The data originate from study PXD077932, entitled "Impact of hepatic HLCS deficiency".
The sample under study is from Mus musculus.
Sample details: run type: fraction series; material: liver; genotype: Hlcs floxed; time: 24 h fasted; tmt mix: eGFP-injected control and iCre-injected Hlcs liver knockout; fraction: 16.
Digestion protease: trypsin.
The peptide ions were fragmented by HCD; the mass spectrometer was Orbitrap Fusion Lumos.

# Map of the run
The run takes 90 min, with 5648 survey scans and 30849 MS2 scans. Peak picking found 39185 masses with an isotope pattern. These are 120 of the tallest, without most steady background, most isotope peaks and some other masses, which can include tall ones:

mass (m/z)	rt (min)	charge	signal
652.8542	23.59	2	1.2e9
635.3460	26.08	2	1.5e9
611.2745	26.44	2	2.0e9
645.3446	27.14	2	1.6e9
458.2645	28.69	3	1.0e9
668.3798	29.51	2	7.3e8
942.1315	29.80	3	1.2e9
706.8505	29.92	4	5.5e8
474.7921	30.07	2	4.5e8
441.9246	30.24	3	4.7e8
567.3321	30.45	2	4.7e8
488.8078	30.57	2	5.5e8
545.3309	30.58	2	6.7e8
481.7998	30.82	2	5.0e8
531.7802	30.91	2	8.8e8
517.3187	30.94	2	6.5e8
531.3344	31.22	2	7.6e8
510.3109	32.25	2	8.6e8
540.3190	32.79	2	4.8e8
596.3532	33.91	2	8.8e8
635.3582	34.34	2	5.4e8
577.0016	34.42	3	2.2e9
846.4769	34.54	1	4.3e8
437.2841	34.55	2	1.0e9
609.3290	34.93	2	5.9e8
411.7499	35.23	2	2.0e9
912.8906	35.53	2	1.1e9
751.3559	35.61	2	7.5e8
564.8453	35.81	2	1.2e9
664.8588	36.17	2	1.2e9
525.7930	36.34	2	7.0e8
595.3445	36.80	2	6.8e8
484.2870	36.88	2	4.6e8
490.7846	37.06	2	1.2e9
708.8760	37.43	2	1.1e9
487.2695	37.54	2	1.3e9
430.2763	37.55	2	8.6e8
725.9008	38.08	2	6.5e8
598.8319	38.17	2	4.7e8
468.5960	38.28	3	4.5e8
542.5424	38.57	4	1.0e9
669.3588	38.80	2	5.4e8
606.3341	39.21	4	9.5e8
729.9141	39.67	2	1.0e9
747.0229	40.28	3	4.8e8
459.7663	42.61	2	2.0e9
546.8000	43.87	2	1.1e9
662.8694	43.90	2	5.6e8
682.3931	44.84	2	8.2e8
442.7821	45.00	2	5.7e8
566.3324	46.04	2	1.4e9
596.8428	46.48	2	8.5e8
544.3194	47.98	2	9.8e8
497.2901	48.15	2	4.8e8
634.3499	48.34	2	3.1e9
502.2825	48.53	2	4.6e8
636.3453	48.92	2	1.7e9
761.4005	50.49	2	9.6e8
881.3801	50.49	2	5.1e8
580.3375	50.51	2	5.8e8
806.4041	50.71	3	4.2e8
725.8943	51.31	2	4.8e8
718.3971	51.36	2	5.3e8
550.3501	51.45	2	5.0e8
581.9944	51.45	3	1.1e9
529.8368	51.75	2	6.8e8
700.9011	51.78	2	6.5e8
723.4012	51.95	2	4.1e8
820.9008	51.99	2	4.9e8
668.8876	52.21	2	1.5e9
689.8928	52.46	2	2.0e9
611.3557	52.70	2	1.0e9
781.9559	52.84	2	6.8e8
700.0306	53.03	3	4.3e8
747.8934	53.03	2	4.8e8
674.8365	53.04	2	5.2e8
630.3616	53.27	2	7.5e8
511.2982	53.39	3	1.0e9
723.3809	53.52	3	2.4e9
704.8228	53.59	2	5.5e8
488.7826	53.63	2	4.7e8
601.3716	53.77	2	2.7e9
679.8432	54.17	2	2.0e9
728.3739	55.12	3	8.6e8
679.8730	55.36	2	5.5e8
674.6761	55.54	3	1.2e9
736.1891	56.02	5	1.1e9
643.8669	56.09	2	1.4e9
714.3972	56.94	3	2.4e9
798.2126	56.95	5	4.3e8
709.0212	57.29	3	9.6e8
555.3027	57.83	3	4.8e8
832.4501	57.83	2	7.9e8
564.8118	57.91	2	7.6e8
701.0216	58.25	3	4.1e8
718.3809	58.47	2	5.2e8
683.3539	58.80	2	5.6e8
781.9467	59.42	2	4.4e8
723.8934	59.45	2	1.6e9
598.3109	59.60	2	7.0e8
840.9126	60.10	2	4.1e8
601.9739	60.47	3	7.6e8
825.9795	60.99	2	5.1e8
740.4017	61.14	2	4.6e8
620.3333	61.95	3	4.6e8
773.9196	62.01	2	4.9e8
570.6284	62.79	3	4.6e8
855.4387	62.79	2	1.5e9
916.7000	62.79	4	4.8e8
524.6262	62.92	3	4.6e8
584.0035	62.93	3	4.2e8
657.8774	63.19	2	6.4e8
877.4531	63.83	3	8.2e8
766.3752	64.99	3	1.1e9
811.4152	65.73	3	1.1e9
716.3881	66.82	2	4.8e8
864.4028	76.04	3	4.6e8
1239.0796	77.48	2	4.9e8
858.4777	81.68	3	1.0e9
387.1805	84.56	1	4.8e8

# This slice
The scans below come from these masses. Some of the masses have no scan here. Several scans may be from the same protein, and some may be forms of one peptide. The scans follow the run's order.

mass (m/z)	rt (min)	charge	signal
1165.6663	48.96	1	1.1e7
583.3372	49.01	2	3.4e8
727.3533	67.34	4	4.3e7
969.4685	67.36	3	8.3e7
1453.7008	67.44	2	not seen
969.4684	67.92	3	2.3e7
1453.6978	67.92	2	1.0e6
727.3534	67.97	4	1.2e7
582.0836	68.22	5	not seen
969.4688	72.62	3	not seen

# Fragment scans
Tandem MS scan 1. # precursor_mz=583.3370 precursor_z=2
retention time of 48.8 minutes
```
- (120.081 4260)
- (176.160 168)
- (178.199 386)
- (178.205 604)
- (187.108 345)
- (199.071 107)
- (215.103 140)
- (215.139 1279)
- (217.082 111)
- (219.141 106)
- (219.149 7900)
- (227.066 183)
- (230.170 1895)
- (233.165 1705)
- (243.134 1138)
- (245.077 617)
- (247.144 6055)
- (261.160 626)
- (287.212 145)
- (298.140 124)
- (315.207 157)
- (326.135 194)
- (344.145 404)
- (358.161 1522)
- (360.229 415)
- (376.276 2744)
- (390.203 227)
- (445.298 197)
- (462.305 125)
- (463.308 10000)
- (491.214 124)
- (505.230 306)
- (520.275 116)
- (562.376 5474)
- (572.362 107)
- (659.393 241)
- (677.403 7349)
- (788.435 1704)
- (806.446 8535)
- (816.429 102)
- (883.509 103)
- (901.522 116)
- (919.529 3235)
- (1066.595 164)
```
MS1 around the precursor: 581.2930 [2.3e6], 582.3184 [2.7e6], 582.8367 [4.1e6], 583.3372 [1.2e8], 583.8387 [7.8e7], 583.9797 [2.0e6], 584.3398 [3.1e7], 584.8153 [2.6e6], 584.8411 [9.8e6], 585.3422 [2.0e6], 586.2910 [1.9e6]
What each peak is: 376.276 is y1+ +K(tmt) | 463.308 is y2+ +S | 562.376 is y3+ +V | 677.403 is y4+ +D | 806.446 is y5+ +E | 919.529 is y6+ +I | 1066.595 is y7+ +F | 247.144 is b2+ +VF | 360.229 is b3+ +I | 445.298 is y2-H2O+ | 659.393 is y4-H2O+ | 788.435 is y5-H2O+ | 901.522 is y6-H2O+ | 219.149 is a2+ | 187.108 is internal VS | 215.103 is internal DV | 215.139 is internal IE-CO | 217.082 is internal ED-CO | 227.066 is internal ED-H2O | 233.165 is internal FI-CO | 243.134 is internal IE | 245.077 is internal ED | 261.160 is internal FI | 326.135 is internal EDV-H2O | 344.145 is internal EDV | 358.161 is internal IED | 390.203 is internal FIE | 505.230 is internal FIED | 120.081 is F immonium | 230.170 is cleaved tag
Sequence: VFIEDVSK(tmt) 0.99

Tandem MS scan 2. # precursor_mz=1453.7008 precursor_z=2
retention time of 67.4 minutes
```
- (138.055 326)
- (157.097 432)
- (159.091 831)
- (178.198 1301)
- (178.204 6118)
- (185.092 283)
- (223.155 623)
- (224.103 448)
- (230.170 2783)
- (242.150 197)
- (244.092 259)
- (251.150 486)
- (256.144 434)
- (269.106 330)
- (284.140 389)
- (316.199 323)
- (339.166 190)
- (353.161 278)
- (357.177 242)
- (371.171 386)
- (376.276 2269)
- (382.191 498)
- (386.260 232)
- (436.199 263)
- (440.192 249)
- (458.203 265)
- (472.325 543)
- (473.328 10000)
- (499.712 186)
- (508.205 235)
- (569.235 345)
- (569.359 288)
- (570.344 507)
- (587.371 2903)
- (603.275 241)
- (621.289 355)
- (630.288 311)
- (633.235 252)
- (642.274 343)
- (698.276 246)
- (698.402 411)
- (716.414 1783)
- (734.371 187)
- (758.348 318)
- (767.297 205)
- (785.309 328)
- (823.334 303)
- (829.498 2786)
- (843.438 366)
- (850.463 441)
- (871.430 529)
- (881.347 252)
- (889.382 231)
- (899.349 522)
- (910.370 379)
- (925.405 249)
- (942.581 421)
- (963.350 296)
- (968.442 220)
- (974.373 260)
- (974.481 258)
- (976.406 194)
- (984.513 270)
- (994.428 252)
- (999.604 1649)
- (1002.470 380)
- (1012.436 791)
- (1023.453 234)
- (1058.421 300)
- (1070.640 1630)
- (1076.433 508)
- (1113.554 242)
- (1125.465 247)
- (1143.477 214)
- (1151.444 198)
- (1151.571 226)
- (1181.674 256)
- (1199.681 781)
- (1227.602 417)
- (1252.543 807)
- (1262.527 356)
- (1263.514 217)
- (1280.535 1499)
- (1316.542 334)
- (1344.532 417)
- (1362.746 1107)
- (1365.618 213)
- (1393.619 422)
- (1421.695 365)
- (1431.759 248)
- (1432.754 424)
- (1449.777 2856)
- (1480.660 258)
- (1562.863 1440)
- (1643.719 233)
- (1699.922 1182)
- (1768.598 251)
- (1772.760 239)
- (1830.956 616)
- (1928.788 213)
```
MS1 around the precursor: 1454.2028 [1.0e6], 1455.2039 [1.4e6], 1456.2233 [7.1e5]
What each peak is: 376.276 is y1+ +K(tmt) | 473.328 is y2+ +P | 587.371 is y3+ +N | 716.414 is y4+ +E | 829.498 is y5+ +L | 942.581 is y6+ +I | 999.604 is y7+ +G | 1070.640 is y8+ +A | 1199.681 is y9+ +E | 1362.746 is y10+ +Y | 1449.777 is y11+ +S | 1562.863 is y12+ +I | 1699.922 is y13+ +H | 850.463 is y13++ | 1830.956 is y14+ +M | 185.092 is b2+ +SP | 371.171 is b3+ +W | 458.203 is b4+ +S | 963.350 is b8+ | 1076.433 is b9+ +L | 1344.532 is b11+ +MH | 569.359 is y3-H2O+ | 570.344 is y3-NH3+ | 698.402 is y4-H2O+ | 1181.674 is y9-H2O+ | 1431.759 is y11-H2O+ | 1432.754 is y11-NH3+ | 353.161 is b3-H2O+ | 440.192 is b4-H2O+ | 785.309 is b7-CH4SO+ | 899.349 is b8-CH4SO+ | 1012.436 is b9-CH4SO+ | 1058.421 is b9-H2O+ | 1143.477 is b10-CH4SO+ | 1280.535 is b11-CH4SO+ | 1393.619 is b12-CH4SO+ | 1480.660 is b13-CH4SO+ | 1643.719 is b14-CH4SO+ | 1772.760 is b15-CH4SO+ | 910.370 is b15-NH3++ | 157.097 is a2+ | 1316.542 is a11+ | 1421.695 is precursor-CH4SO++ | 223.155 is internal HI-CO | 242.150 is internal AGI | 244.092 is internal EN | 251.150 is internal HI | 256.144 is internal PW-CO | 269.106 is internal MH | 284.140 is internal PW | 339.166 is internal ENL-H2O | 357.177 is internal ENL | 382.191 is internal LMH | 633.235 is internal PWSM(ox)D | 159.091 is W immonium | 230.170 is cleaved tag
Sequence: SPWSM(ox)DENLMHISYEAGILENPK(tmt) 0.99

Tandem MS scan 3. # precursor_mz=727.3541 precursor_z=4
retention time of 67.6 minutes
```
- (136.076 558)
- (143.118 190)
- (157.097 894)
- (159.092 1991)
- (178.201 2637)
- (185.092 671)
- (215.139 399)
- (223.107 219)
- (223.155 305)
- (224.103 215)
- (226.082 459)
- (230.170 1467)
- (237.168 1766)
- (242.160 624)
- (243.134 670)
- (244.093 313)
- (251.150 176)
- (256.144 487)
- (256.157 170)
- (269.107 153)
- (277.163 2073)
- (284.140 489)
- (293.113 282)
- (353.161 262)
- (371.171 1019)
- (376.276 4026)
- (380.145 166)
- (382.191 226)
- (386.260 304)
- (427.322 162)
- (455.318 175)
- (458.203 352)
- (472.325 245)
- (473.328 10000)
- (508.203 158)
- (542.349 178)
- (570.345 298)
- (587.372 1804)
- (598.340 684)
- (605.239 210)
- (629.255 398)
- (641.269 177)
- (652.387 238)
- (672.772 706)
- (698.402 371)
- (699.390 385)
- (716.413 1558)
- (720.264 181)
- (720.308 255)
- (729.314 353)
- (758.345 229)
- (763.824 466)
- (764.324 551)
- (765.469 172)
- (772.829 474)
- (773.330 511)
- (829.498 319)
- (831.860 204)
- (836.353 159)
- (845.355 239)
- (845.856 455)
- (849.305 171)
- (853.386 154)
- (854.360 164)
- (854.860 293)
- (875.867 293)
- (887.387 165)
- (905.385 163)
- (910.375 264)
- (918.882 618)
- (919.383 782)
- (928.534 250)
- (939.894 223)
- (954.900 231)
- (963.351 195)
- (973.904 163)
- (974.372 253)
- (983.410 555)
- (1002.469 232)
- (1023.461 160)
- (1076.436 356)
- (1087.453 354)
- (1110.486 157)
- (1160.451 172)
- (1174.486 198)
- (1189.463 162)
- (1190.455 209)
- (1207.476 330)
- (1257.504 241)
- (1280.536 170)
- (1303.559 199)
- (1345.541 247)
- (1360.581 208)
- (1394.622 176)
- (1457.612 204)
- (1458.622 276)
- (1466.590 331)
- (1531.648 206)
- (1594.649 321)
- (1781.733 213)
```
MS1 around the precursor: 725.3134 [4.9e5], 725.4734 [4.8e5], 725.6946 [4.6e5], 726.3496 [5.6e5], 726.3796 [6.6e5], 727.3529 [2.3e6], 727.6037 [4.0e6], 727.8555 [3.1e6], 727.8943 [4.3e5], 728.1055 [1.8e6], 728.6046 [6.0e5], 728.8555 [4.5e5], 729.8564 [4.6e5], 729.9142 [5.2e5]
Same neutral mass as scan 2, in a different charge state and at about the same time. The peaks in common include that scan's b4+, b8+, b9+, y1+, y2+, y3+, y4+ and y5+.
What each peak is: 376.276 is y1+ +K(tmt) | 473.328 is y2+ +P | 237.168 is y2++ | 587.372 is y3+ +N | 716.413 is y4+ +E | 829.498 is y5+ +L | 185.092 is b2+ +SP | 371.171 is b3+ +W | 458.203 is b4+ +S | 605.239 is b5+ +M(ox) | 720.264 is b6+ +D | 849.305 is b7+ +E | 963.351 is b8+ +N | 1076.436 is b9+ +L | 1207.476 is b10+ +M | 672.772 is b11++ +H | 1457.612 is b12+ +I | 729.314 is b12++ | 772.829 is b13++ +S | 854.360 is b14++ +Y | 918.882 is b15++ +E | 455.318 is y2-H2O+ | 570.345 is y3-NH3+ | 698.402 is y4-H2O+ | 699.390 is y4-NH3+ | 353.161 is b3-H2O+ | 1189.463 is b10-H2O+ | 1190.455 is b10-NH3+ | 1280.536 is b11-CH4SO+ | 720.308 is b12-H2O++ | 763.824 is b13-H2O++ | 845.355 is b14-H2O++ | 910.375 is b15-NH3++ | 973.904 is b17-H2O++ | 157.097 is a2+ | 215.139 is internal LE-CO | 223.155 is internal HI-CO | 226.082 is internal EN-H2O | 243.134 is internal LE | 244.093 is internal EN | 251.150 is internal HI | 256.144 is internal PW-CO | 269.107 is internal MH | 284.140 is internal PW | 293.113 is internal YE | 380.145 is internal SYE | 382.191 is internal LMH | 136.076 is Y immonium | 159.092 is W immonium | 230.170 is cleaved tag | 764.324 is b13-H2O++ 13C | 773.330 is b13++ 13C | 845.856 is b14-H2O++ 13C | 854.860 is b14++ 13C | 919.383 is b15++ 13C | 1458.622 is b12+ 13C
Sequence: SPWSM(ox)DENLMHISYEAGILENPK(tmt) 0.99

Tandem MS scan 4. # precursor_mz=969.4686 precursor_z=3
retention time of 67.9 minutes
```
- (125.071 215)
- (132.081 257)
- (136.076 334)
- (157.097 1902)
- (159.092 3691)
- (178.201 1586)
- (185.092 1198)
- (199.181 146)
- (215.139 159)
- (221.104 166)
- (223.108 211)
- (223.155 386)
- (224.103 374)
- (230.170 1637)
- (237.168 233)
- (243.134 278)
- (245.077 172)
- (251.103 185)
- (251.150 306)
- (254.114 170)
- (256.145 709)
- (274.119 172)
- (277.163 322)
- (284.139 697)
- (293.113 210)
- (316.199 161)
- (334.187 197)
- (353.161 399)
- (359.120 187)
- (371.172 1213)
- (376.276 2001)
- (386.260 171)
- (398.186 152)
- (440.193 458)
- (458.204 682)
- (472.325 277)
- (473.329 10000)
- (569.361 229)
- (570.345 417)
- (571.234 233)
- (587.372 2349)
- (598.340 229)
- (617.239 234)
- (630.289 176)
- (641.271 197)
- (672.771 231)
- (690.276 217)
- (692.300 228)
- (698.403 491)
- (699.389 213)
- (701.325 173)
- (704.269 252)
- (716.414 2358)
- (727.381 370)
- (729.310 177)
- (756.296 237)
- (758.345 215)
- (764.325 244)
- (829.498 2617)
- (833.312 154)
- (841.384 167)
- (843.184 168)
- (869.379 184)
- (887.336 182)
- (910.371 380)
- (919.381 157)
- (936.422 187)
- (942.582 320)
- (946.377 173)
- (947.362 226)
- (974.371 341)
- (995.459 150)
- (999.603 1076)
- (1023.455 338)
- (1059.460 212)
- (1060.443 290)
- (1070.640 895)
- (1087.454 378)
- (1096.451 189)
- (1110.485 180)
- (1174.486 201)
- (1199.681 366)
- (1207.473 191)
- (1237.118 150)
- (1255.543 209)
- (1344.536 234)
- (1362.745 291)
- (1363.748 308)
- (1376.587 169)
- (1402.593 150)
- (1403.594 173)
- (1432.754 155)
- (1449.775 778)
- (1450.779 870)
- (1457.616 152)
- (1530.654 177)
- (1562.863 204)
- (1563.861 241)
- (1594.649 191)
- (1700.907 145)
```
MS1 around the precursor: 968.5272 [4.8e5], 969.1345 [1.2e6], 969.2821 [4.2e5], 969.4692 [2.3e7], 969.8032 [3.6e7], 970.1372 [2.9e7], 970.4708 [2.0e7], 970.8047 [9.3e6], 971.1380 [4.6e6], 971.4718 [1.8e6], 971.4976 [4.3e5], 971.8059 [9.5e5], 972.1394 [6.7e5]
Same neutral mass as scan 2, at another charge and at about the same time. A modification may sit on another residue here, which would move the fragments between the two sites. The peaks in common include that scan's y5+, y6+, y7+, y8+, y9+, y10+, y11+ and y12+.
What each peak is: 376.276 is y1+ +K(tmt) | 473.329 is y2+ +P | 237.168 is y2++ | 587.372 is y3+ +N | 716.414 is y4+ +E | 829.498 is y5+ +L | 942.582 is y6+ +I | 999.603 is y7+ +G | 1070.640 is y8+ +A | 1199.681 is y9+ +E | 1362.745 is y10+ +Y | 1449.775 is y11+ +S | 1562.863 is y12+ +I | 185.092 is b2+ +SP | 371.172 is b3+ +W | 458.204 is b4+ +S | 704.269 is b6+ +MD | 833.312 is b7+ +E | 947.362 is b8+ +N | 1060.443 is b9+ +L | 1207.473 is b10+ +M(ox) | 1344.536 is b11+ +H | 672.771 is b11++ | 1457.616 is b12+ +I | 729.310 is b12++ | 569.361 is y3-H2O+ | 570.345 is y3-NH3+ | 698.403 is y4-H2O+ | 699.389 is y4-NH3+ | 1432.754 is y11-NH3+ | 353.161 is b3-H2O+ | 440.193 is b4-H2O+ | 571.234 is b5-H2O+ | 910.371 is b15-NH3++ | 157.097 is a2+ | 215.139 is internal LE-CO | 223.108 is internal SY-CO | 223.155 is internal HI-CO | 243.134 is internal LE | 245.077 is internal DE | 251.103 is internal SY | 251.150 is internal HI | 256.145 is internal PW-CO | 274.119 is internal WS | 284.139 is internal PW | 293.113 is internal YE | 359.120 is internal DEN | 398.186 is internal LM(ox)H | 617.239 is internal PWSMD | 136.076 is Y immonium | 159.092 is W immonium | 230.170 is cleaved tag | 1363.748 is y10+ 13C | 1450.779 is y11+ 13C | 1563.861 is y12+ 13C
Sequence: SPWSMDENLM(ox)HISYEAGILENPK(tmt) 0.98

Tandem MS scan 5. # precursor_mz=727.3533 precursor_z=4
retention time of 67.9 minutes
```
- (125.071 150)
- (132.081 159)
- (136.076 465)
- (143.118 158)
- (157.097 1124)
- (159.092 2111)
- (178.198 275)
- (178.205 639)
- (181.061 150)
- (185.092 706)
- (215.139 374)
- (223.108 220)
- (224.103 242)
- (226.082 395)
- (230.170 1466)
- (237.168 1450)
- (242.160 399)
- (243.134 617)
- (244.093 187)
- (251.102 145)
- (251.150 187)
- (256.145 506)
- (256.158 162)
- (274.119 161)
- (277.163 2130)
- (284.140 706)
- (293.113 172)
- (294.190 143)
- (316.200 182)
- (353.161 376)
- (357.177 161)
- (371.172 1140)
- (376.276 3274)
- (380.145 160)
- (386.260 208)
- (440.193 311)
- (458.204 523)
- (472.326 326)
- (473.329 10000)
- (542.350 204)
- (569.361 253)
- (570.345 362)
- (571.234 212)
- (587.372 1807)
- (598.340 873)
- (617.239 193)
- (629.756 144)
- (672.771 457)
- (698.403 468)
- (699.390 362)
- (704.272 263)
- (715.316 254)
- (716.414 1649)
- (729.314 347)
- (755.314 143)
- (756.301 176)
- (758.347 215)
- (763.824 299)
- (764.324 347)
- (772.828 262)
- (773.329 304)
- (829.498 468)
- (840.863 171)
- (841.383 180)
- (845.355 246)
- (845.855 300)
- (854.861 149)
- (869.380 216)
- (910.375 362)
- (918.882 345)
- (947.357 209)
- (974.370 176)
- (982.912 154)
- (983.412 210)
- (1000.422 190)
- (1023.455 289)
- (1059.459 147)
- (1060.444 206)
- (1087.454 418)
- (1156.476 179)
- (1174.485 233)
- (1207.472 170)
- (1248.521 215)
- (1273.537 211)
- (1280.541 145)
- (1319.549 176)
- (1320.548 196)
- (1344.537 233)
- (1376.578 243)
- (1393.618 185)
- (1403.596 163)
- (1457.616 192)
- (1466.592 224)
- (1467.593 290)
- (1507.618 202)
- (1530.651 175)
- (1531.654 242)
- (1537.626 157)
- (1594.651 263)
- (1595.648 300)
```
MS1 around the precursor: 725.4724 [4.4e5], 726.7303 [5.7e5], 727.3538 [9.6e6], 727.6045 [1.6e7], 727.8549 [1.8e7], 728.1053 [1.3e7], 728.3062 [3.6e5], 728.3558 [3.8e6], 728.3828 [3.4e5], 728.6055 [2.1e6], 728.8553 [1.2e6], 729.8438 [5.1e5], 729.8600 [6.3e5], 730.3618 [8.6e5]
The same neutral mass as scan 4, in a different charge state and at about the same time. The peaks in common include that scan's b12+, b12++, y1+, y2+, y2++, y3+, y4+ and y5+.
What each peak is: 376.276 is y1+ +K(tmt) | 473.329 is y2+ +P | 237.168 is y2++ | 587.372 is y3+ +N | 294.190 is y3++ | 716.414 is y4+ +E | 829.498 is y5+ +L | 185.092 is b2+ +SP | 371.172 is b3+ +W | 458.204 is b4+ +S | 704.272 is b6+ +MD | 947.357 is b8+ +EN | 1060.444 is b9+ +L | 1207.472 is b10+ +M(ox) | 1344.537 is b11+ +H | 672.771 is b11++ | 1457.616 is b12+ +I | 729.314 is b12++ | 772.828 is b13++ +S | 918.882 is b15++ +YE | 982.912 is b17++ +AG | 569.361 is y3-H2O+ | 570.345 is y3-NH3+ | 698.403 is y4-H2O+ | 699.390 is y4-NH3+ | 353.161 is b3-H2O+ | 440.193 is b4-H2O+ | 571.234 is b5-H2O+ | 1280.541 is b11-CH4SO+ | 1393.618 is b12-CH4SO+ | 763.824 is b13-H2O++ | 845.355 is b14-H2O++ | 845.855 is b14-NH3++ | 910.375 is b15-NH3++ | 157.097 is a2+ | 215.139 is internal LE-CO | 223.108 is internal SY-CO | 226.082 is internal EN-H2O | 243.134 is internal LE | 244.093 is internal EN | 251.102 is internal SY | 251.150 is internal HI | 256.145 is internal PW-CO | 274.119 is internal WS | 284.140 is internal PW | 293.113 is internal YE | 357.177 is internal ENL | 380.145 is internal SYE | 617.239 is internal PWSMD | 136.076 is Y immonium | 159.092 is W immonium | 230.170 is cleaved tag | 764.324 is b13-H2O++ 13C | 773.329 is b13++ 13C | 983.412 is b17++ 13C
Sequence: SPWSMDENLM(ox)HISYEAGILENPK(tmt) 0.98

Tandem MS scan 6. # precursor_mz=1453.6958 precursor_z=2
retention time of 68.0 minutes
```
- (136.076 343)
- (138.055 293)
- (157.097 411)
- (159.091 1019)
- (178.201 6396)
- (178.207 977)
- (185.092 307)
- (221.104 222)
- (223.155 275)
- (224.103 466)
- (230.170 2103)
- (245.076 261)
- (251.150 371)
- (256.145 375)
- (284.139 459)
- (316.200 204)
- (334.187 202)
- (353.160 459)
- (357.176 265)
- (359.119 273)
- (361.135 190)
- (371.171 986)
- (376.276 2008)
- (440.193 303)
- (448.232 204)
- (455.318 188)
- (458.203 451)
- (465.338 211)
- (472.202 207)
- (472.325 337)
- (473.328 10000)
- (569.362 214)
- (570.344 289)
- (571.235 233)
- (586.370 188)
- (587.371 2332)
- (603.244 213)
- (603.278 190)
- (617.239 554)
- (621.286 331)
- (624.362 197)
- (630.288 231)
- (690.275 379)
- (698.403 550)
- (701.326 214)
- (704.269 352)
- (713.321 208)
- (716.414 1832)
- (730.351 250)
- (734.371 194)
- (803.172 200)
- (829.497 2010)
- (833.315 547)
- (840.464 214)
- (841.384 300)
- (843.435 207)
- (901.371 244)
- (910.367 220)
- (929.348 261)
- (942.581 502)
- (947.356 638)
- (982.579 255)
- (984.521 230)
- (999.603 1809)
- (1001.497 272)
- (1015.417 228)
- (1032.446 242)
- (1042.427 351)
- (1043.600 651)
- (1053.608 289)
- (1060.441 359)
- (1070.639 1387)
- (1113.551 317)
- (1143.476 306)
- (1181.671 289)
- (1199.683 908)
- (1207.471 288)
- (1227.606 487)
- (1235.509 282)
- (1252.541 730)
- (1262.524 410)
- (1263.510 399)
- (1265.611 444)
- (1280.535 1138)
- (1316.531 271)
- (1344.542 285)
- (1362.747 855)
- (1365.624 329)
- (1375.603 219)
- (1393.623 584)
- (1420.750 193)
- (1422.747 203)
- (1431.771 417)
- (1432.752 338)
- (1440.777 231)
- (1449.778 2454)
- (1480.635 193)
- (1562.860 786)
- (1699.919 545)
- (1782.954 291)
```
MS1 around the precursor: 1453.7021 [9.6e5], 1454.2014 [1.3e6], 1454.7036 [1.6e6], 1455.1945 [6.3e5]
Same neutral mass as scan 4, in a different charge state and at about the same time. The peaks in common include scan 4's y5+, y6+, y7+, y8+, y9+, y10+, y11+ and y12+.
What each peak is: 376.276 is y1+ +K(tmt) | 473.328 is y2+ +P | 587.371 is y3+ +N | 716.414 is y4+ +E | 829.497 is y5+ +L | 942.581 is y6+ +I | 999.603 is y7+ +G | 1070.639 is y8+ +A | 1199.683 is y9+ +E | 1362.747 is y10+ +Y | 1449.778 is y11+ +S | 1562.860 is y12+ +I | 1699.919 is y13+ +H | 185.092 is b2+ +SP | 371.171 is b3+ +W | 458.203 is b4+ +S | 704.269 is b6+ +MD | 833.315 is b7+ +E | 947.356 is b8+ +N | 1060.441 is b9+ +L | 1207.471 is b10+ +M(ox) | 1344.542 is b11+ +H | 455.318 is y2-H2O+ | 569.362 is y3-H2O+ | 570.344 is y3-NH3+ | 698.403 is y4-H2O+ | 982.579 is y7-NH3+ | 1053.608 is y8-NH3+ | 1181.671 is y9-H2O+ | 1431.771 is y11-H2O+ | 1432.752 is y11-NH3+ | 1782.954 is y14-CH4SO+ | 353.160 is b3-H2O+ | 440.193 is b4-H2O+ | 571.235 is b5-H2O+ | 929.348 is b8-H2O+ | 1042.427 is b9-H2O+ | 1143.476 is b10-CH4SO+ | 1280.535 is b11-CH4SO+ | 1393.623 is b12-CH4SO+ | 910.367 is b15-NH3++ | 157.097 is a2+ | 1032.446 is a9+ | 1316.531 is a11+ | 223.155 is internal HI-CO | 245.076 is internal DE | 251.150 is internal HI | 256.145 is internal PW-CO | 284.139 is internal PW | 357.176 is internal ENL | 359.119 is internal DEN | 472.202 is internal DENL | 617.239 is internal PWSMD | 136.076 is Y immonium | 159.091 is W immonium | 230.170 is cleaved tag
Sequence: SPWSMDENLM(ox)HISYEAGILENPK(tmt) 0.99

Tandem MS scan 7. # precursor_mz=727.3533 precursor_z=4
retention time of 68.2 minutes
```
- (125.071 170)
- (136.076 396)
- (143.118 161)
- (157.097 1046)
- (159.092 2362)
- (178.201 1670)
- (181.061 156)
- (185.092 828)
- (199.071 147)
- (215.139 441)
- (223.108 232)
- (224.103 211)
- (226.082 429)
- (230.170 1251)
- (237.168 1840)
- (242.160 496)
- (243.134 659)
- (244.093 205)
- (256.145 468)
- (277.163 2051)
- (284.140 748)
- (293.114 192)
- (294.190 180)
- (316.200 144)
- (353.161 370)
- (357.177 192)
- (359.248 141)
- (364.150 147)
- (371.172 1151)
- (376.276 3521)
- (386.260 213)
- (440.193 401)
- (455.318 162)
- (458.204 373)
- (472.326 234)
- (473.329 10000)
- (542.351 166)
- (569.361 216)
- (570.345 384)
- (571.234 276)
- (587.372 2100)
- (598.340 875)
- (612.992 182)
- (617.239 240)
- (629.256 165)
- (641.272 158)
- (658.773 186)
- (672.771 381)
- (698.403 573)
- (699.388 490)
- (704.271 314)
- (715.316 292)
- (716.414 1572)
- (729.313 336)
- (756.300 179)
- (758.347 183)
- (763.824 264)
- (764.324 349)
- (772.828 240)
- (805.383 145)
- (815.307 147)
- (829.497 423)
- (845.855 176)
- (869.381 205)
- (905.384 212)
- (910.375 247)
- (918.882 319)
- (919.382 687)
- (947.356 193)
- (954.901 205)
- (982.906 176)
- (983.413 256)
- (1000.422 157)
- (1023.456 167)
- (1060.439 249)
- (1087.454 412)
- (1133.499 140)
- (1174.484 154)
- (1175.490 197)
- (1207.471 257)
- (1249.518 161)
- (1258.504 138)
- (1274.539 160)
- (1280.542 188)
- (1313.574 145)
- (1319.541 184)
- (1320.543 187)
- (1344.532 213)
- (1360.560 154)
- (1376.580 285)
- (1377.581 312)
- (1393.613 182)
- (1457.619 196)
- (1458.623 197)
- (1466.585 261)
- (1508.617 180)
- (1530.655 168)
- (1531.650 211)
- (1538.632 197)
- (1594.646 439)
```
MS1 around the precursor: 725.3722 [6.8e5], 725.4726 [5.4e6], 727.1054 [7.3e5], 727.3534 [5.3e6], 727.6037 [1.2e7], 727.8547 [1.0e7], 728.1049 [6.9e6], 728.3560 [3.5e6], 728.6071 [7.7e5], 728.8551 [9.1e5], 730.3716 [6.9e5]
Same precursor as scan 5 and at about the same time. Shared peaks include that scan's b17++, y1+, y2+, y2++, y3+, y3++, y4+ and y5+.
What each peak is: 376.276 is y1+ +K(tmt) | 473.329 is y2+ +P | 237.168 is y2++ | 587.372 is y3+ +N | 294.190 is y3++ | 716.414 is y4+ +E | 829.497 is y5+ +L | 185.092 is b2+ +SP | 371.172 is b3+ +W | 458.204 is b4+ +S | 704.271 is b6+ +MD | 947.356 is b8+ +EN | 1060.439 is b9+ +L | 1207.471 is b10+ +M(ox) | 1344.532 is b11+ +H | 672.771 is b11++ | 1457.619 is b12+ +I | 729.313 is b12++ | 772.828 is b13++ +S | 918.882 is b15++ +YE | 982.906 is b17++ +AG | 359.248 is y1-NH3+ | 455.318 is y2-H2O+ | 569.361 is y3-H2O+ | 570.345 is y3-NH3+ | 698.403 is y4-H2O+ | 699.388 is y4-NH3+ | 353.161 is b3-H2O+ | 440.193 is b4-H2O+ | 571.234 is b5-H2O+ | 815.307 is b7-H2O+ | 1280.542 is b11-CH4SO+ | 1393.613 is b12-CH4SO+ | 763.824 is b13-H2O++ | 845.855 is b14-NH3++ | 910.375 is b15-NH3++ | 157.097 is a2+ | 215.139 is internal LE-CO | 226.082 is internal EN-H2O | 243.134 is internal LE | 244.093 is internal EN | 256.145 is internal PW-CO | 284.140 is internal PW | 293.114 is internal YE | 357.177 is internal ENL | 364.150 is internal YEA | 617.239 is internal PWSMD | 136.076 is Y immonium | 159.092 is W immonium | 230.170 is cleaved tag | 764.324 is b13-H2O++ 13C | 919.382 is b15++ 13C | 983.413 is b17++ 13C | 1458.623 is b12+ 13C
Sequence: SPWSMDENLM(ox)HISYEAGILENPK(tmt) 0.98

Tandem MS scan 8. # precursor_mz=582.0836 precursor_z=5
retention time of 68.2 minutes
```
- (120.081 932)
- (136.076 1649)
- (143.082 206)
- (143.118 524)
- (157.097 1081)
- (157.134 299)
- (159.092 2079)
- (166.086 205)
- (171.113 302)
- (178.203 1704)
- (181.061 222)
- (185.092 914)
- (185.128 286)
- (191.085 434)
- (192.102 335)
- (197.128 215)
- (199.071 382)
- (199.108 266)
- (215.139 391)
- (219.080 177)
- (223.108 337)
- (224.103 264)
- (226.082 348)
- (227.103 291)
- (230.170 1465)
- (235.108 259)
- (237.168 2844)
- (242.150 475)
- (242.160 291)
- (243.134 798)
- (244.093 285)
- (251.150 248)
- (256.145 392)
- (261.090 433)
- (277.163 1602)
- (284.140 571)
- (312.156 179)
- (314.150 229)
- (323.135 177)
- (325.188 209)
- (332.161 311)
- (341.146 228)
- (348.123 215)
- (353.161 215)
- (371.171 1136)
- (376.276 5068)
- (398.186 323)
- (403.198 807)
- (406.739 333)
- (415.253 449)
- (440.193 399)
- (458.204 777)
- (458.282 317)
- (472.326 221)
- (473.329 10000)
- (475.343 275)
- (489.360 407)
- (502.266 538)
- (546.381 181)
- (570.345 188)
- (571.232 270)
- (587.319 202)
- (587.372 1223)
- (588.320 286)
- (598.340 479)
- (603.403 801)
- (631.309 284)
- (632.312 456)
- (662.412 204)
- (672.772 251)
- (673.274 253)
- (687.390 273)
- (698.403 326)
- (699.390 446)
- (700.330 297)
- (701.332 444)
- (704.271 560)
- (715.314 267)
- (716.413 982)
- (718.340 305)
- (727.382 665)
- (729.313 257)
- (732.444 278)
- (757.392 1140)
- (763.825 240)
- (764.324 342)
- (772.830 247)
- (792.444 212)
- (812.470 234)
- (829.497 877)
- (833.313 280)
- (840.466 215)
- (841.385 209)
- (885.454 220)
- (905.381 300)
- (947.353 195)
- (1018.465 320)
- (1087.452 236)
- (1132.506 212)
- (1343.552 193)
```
Same neutral mass as scan 4, in a different charge state and at about the same time. Shared peaks include scan 4's b11++, b12++, y1+, y2+, y2++, y3+, y4+ and y5+.
What each peak is: 376.276 is y1+ +K(tmt) | 473.329 is y2+ +P | 237.168 is y2++ | 587.372 is y3+ +N | 716.413 is y4+ +E | 829.497 is y5+ +L | 415.253 is y5++ | 185.092 is b2+ +SP | 371.171 is b3+ +W | 458.204 is b4+ +S | 704.271 is b6+ +MD | 833.313 is b7+ +E | 947.353 is b8+ +N | 672.772 is b11++ +LM(ox)H | 729.313 is b12++ +I | 772.830 is b13++ +S | 570.345 is y3-NH3+ | 698.403 is y4-H2O+ | 699.390 is y4-NH3+ | 812.470 is y5-NH3+ | 406.739 is y5-NH3++ | 353.161 is b3-H2O+ | 440.193 is b4-H2O+ | 571.232 is b5-H2O+ | 763.825 is b13-H2O++ | 157.097 is a2+ | 143.118 is internal GI-CO | 171.113 is internal GI | 191.085 is internal SM-CO | 215.139 is internal LE-CO | 219.080 is internal SM | 226.082 is internal EN-H2O | 242.150 is internal AGI | 243.134 is internal LE | 244.093 is internal EN | 251.150 is internal HI | 256.145 is internal PW-CO | 284.140 is internal PW | 323.135 is internal ENP-H2O | 341.146 is internal ENP | 398.186 is internal LM(ox)H | 136.076 is Y immonium | 159.092 is W immonium | 230.170 is cleaved tag | 673.274 is b11++ 13C | 764.324 is b13-H2O++ 13C
Sequence: SPWSMDENLM(ox)HISYEAGILENPK(tmt) 0.95

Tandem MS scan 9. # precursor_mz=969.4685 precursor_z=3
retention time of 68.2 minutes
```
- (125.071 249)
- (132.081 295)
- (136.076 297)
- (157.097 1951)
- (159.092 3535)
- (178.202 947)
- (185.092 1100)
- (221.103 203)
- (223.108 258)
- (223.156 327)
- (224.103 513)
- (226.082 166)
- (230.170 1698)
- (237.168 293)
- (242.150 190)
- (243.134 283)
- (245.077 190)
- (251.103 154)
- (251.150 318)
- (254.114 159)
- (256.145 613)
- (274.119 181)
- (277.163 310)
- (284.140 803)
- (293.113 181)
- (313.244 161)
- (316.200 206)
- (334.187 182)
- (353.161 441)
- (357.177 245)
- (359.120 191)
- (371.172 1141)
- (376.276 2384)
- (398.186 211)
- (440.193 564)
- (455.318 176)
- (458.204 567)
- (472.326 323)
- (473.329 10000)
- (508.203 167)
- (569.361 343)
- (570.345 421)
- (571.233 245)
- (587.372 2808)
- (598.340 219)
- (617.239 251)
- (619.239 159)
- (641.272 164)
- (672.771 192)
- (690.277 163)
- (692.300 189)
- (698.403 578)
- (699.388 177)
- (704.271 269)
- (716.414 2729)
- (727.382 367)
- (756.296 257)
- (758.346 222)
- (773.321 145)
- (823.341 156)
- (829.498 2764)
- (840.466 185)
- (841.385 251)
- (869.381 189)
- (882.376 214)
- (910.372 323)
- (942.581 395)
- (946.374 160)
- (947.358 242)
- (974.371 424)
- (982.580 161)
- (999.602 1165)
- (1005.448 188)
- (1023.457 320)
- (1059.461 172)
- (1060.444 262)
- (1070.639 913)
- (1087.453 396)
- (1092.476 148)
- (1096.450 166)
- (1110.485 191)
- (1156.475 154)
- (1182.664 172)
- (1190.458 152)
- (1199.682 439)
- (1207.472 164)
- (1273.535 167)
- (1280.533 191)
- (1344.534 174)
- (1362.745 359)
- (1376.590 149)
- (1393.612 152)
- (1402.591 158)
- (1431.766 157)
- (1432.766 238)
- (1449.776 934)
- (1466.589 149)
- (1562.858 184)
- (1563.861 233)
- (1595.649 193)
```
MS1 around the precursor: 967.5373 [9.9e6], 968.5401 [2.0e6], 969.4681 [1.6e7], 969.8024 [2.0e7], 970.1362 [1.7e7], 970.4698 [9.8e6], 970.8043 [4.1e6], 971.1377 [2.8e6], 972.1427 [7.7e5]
Same precursor as scan 4 and at about the same time. Shared peaks include that scan's y5+, y6+, y7+, y8+, y9+, y10+, y11+ and y12+.
What each peak is: 376.276 is y1+ +K(tmt) | 473.329 is y2+ +P | 237.168 is y2++ | 587.372 is y3+ +N | 716.414 is y4+ +E | 829.498 is y5+ +L | 942.581 is y6+ +I | 999.602 is y7+ +G | 1070.639 is y8+ +A | 1199.682 is y9+ +E | 1362.745 is y10+ +Y | 1449.776 is y11+ +S | 1562.858 is y12+ +I | 185.092 is b2+ +SP | 371.172 is b3+ +W | 458.204 is b4+ +S | 704.271 is b6+ +MD | 947.358 is b8+ +EN | 1060.444 is b9+ +L | 1207.472 is b10+ +M(ox) | 1344.534 is b11+ +H | 672.771 is b11++ | 455.318 is y2-H2O+ | 569.361 is y3-H2O+ | 570.345 is y3-NH3+ | 698.403 is y4-H2O+ | 699.388 is y4-NH3+ | 982.580 is y7-NH3+ | 1182.664 is y9-NH3+ | 1431.766 is y11-H2O+ | 353.161 is b3-H2O+ | 440.193 is b4-H2O+ | 571.233 is b5-H2O+ | 1190.458 is b10-NH3+ | 1280.533 is b11-CH4SO+ | 1393.612 is b12-CH4SO+ | 910.372 is b15-NH3++ | 157.097 is a2+ | 223.108 is internal SY-CO | 223.156 is internal HI-CO | 242.150 is internal AGI | 243.134 is internal LE | 245.077 is internal DE | 251.103 is internal SY | 251.150 is internal HI | 256.145 is internal PW-CO | 274.119 is internal WS | 284.140 is internal PW | 293.113 is internal YE | 357.177 is internal ENL | 359.120 is internal DEN | 398.186 is internal LM(ox)H | 617.239 is internal PWSMD | 136.076 is Y immonium | 159.092 is W immonium | 230.170 is cleaved tag | 1432.766 is y11-H2O+ 13C | 1563.861 is y12+ 13C
Sequence: SPWSMDENLM(ox)HISYEAGILENPK(tmt) 0.98

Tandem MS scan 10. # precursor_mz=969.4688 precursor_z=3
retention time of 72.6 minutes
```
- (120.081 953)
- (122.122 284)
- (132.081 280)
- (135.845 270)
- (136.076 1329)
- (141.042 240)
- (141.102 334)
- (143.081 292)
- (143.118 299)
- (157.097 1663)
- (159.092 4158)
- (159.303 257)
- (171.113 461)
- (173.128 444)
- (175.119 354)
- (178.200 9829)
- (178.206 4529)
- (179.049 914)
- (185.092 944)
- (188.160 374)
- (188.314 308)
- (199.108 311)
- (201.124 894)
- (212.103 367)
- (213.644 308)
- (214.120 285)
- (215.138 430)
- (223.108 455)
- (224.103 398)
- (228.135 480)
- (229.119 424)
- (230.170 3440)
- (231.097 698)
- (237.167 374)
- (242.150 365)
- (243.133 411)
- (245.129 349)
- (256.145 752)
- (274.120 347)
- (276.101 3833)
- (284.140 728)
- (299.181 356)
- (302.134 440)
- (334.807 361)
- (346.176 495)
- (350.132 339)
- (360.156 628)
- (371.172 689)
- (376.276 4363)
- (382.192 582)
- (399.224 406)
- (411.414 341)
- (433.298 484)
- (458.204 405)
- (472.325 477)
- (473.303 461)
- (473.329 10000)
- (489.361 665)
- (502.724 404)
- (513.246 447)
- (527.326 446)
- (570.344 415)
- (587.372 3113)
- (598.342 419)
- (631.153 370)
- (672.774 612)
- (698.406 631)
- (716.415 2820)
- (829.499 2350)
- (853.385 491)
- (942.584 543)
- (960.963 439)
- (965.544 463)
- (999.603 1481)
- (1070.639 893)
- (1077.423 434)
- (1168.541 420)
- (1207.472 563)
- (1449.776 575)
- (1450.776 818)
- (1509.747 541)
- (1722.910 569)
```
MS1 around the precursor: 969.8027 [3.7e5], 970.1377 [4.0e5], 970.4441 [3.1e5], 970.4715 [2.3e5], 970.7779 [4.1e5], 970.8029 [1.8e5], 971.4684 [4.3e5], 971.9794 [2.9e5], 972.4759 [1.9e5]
Same neutral mass as scan 5, at another charge, but 5 min later. Recurring here: scan 5's b10+, b11++, y1+, y2+, y2++, y3+, y4+ and y5+.
What each peak is: 376.276 is y1+ +K(tmt) | 473.329 is y2+ +P | 237.167 is y2++ | 587.372 is y3+ +N | 716.415 is y4+ +E | 829.499 is y5+ +L | 942.584 is y6+ +I | 999.603 is y7+ +G | 1070.639 is y8+ +A | 1449.776 is y11+ +SYE | 185.092 is b2+ +SP | 371.172 is b3+ +W | 458.204 is b4+ +S | 1207.472 is b10+ | 672.774 is b11++ +H | 570.344 is y3-NH3+ | 698.406 is y4-H2O+ | 157.097 is a2+ | 143.118 is internal GI-CO | 171.113 is internal GI | 173.128 is internal IS-CO | 201.124 is internal IS | 212.103 is internal NP | 215.138 is internal LE-CO | 228.135 is internal NL | 242.150 is internal AGI | 243.133 is internal LE | 256.145 is internal PW-CO | 274.120 is internal WS | 284.140 is internal PW | 136.076 is Y immonium | 159.092 is W immonium | 230.170 is cleaved tag | 1450.776 is y11+ 13C
Sequence: SPWSMDENLM(ox)HISYEAGILENPK(tmt) 0.50 / SPWSM(ox)DENLMHISYEAGILENPK(tmt) 0.45

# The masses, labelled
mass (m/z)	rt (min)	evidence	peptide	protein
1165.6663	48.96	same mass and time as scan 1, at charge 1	VFIEDVSK(tmt)	Ass1
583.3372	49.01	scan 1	VFIEDVSK(tmt)	Ass1
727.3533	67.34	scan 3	SPWSM(ox)DENLMHISYEAGILENPK(tmt)	Ass1
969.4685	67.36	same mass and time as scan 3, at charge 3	SPWSM(ox)DENLMHISYEAGILENPK(tmt)	Ass1
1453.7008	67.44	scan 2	SPWSM(ox)DENLMHISYEAGILENPK(tmt)	Ass1
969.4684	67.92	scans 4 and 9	SPWSMDENLM(ox)HISYEAGILENPK(tmt)	Ass1
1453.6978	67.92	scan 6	SPWSMDENLM(ox)HISYEAGILENPK(tmt)	Ass1
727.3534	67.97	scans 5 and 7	SPWSMDENLM(ox)HISYEAGILENPK(tmt)	Ass1
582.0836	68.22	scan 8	SPWSMDENLM(ox)HISYEAGILENPK(tmt)	Ass1
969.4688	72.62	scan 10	SPWSMDENLM(ox)HISYEAGILENPK(tmt) (site uncertain)	Ass1

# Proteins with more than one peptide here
- Scans 1, 2, 3, 4, 5, 6, 7, 8, 9 and 10: 2 peptides of Argininosuccinate synthase (Ass1, P16460). These scans cover residues 59-66 and 177-199 of its 412 residues.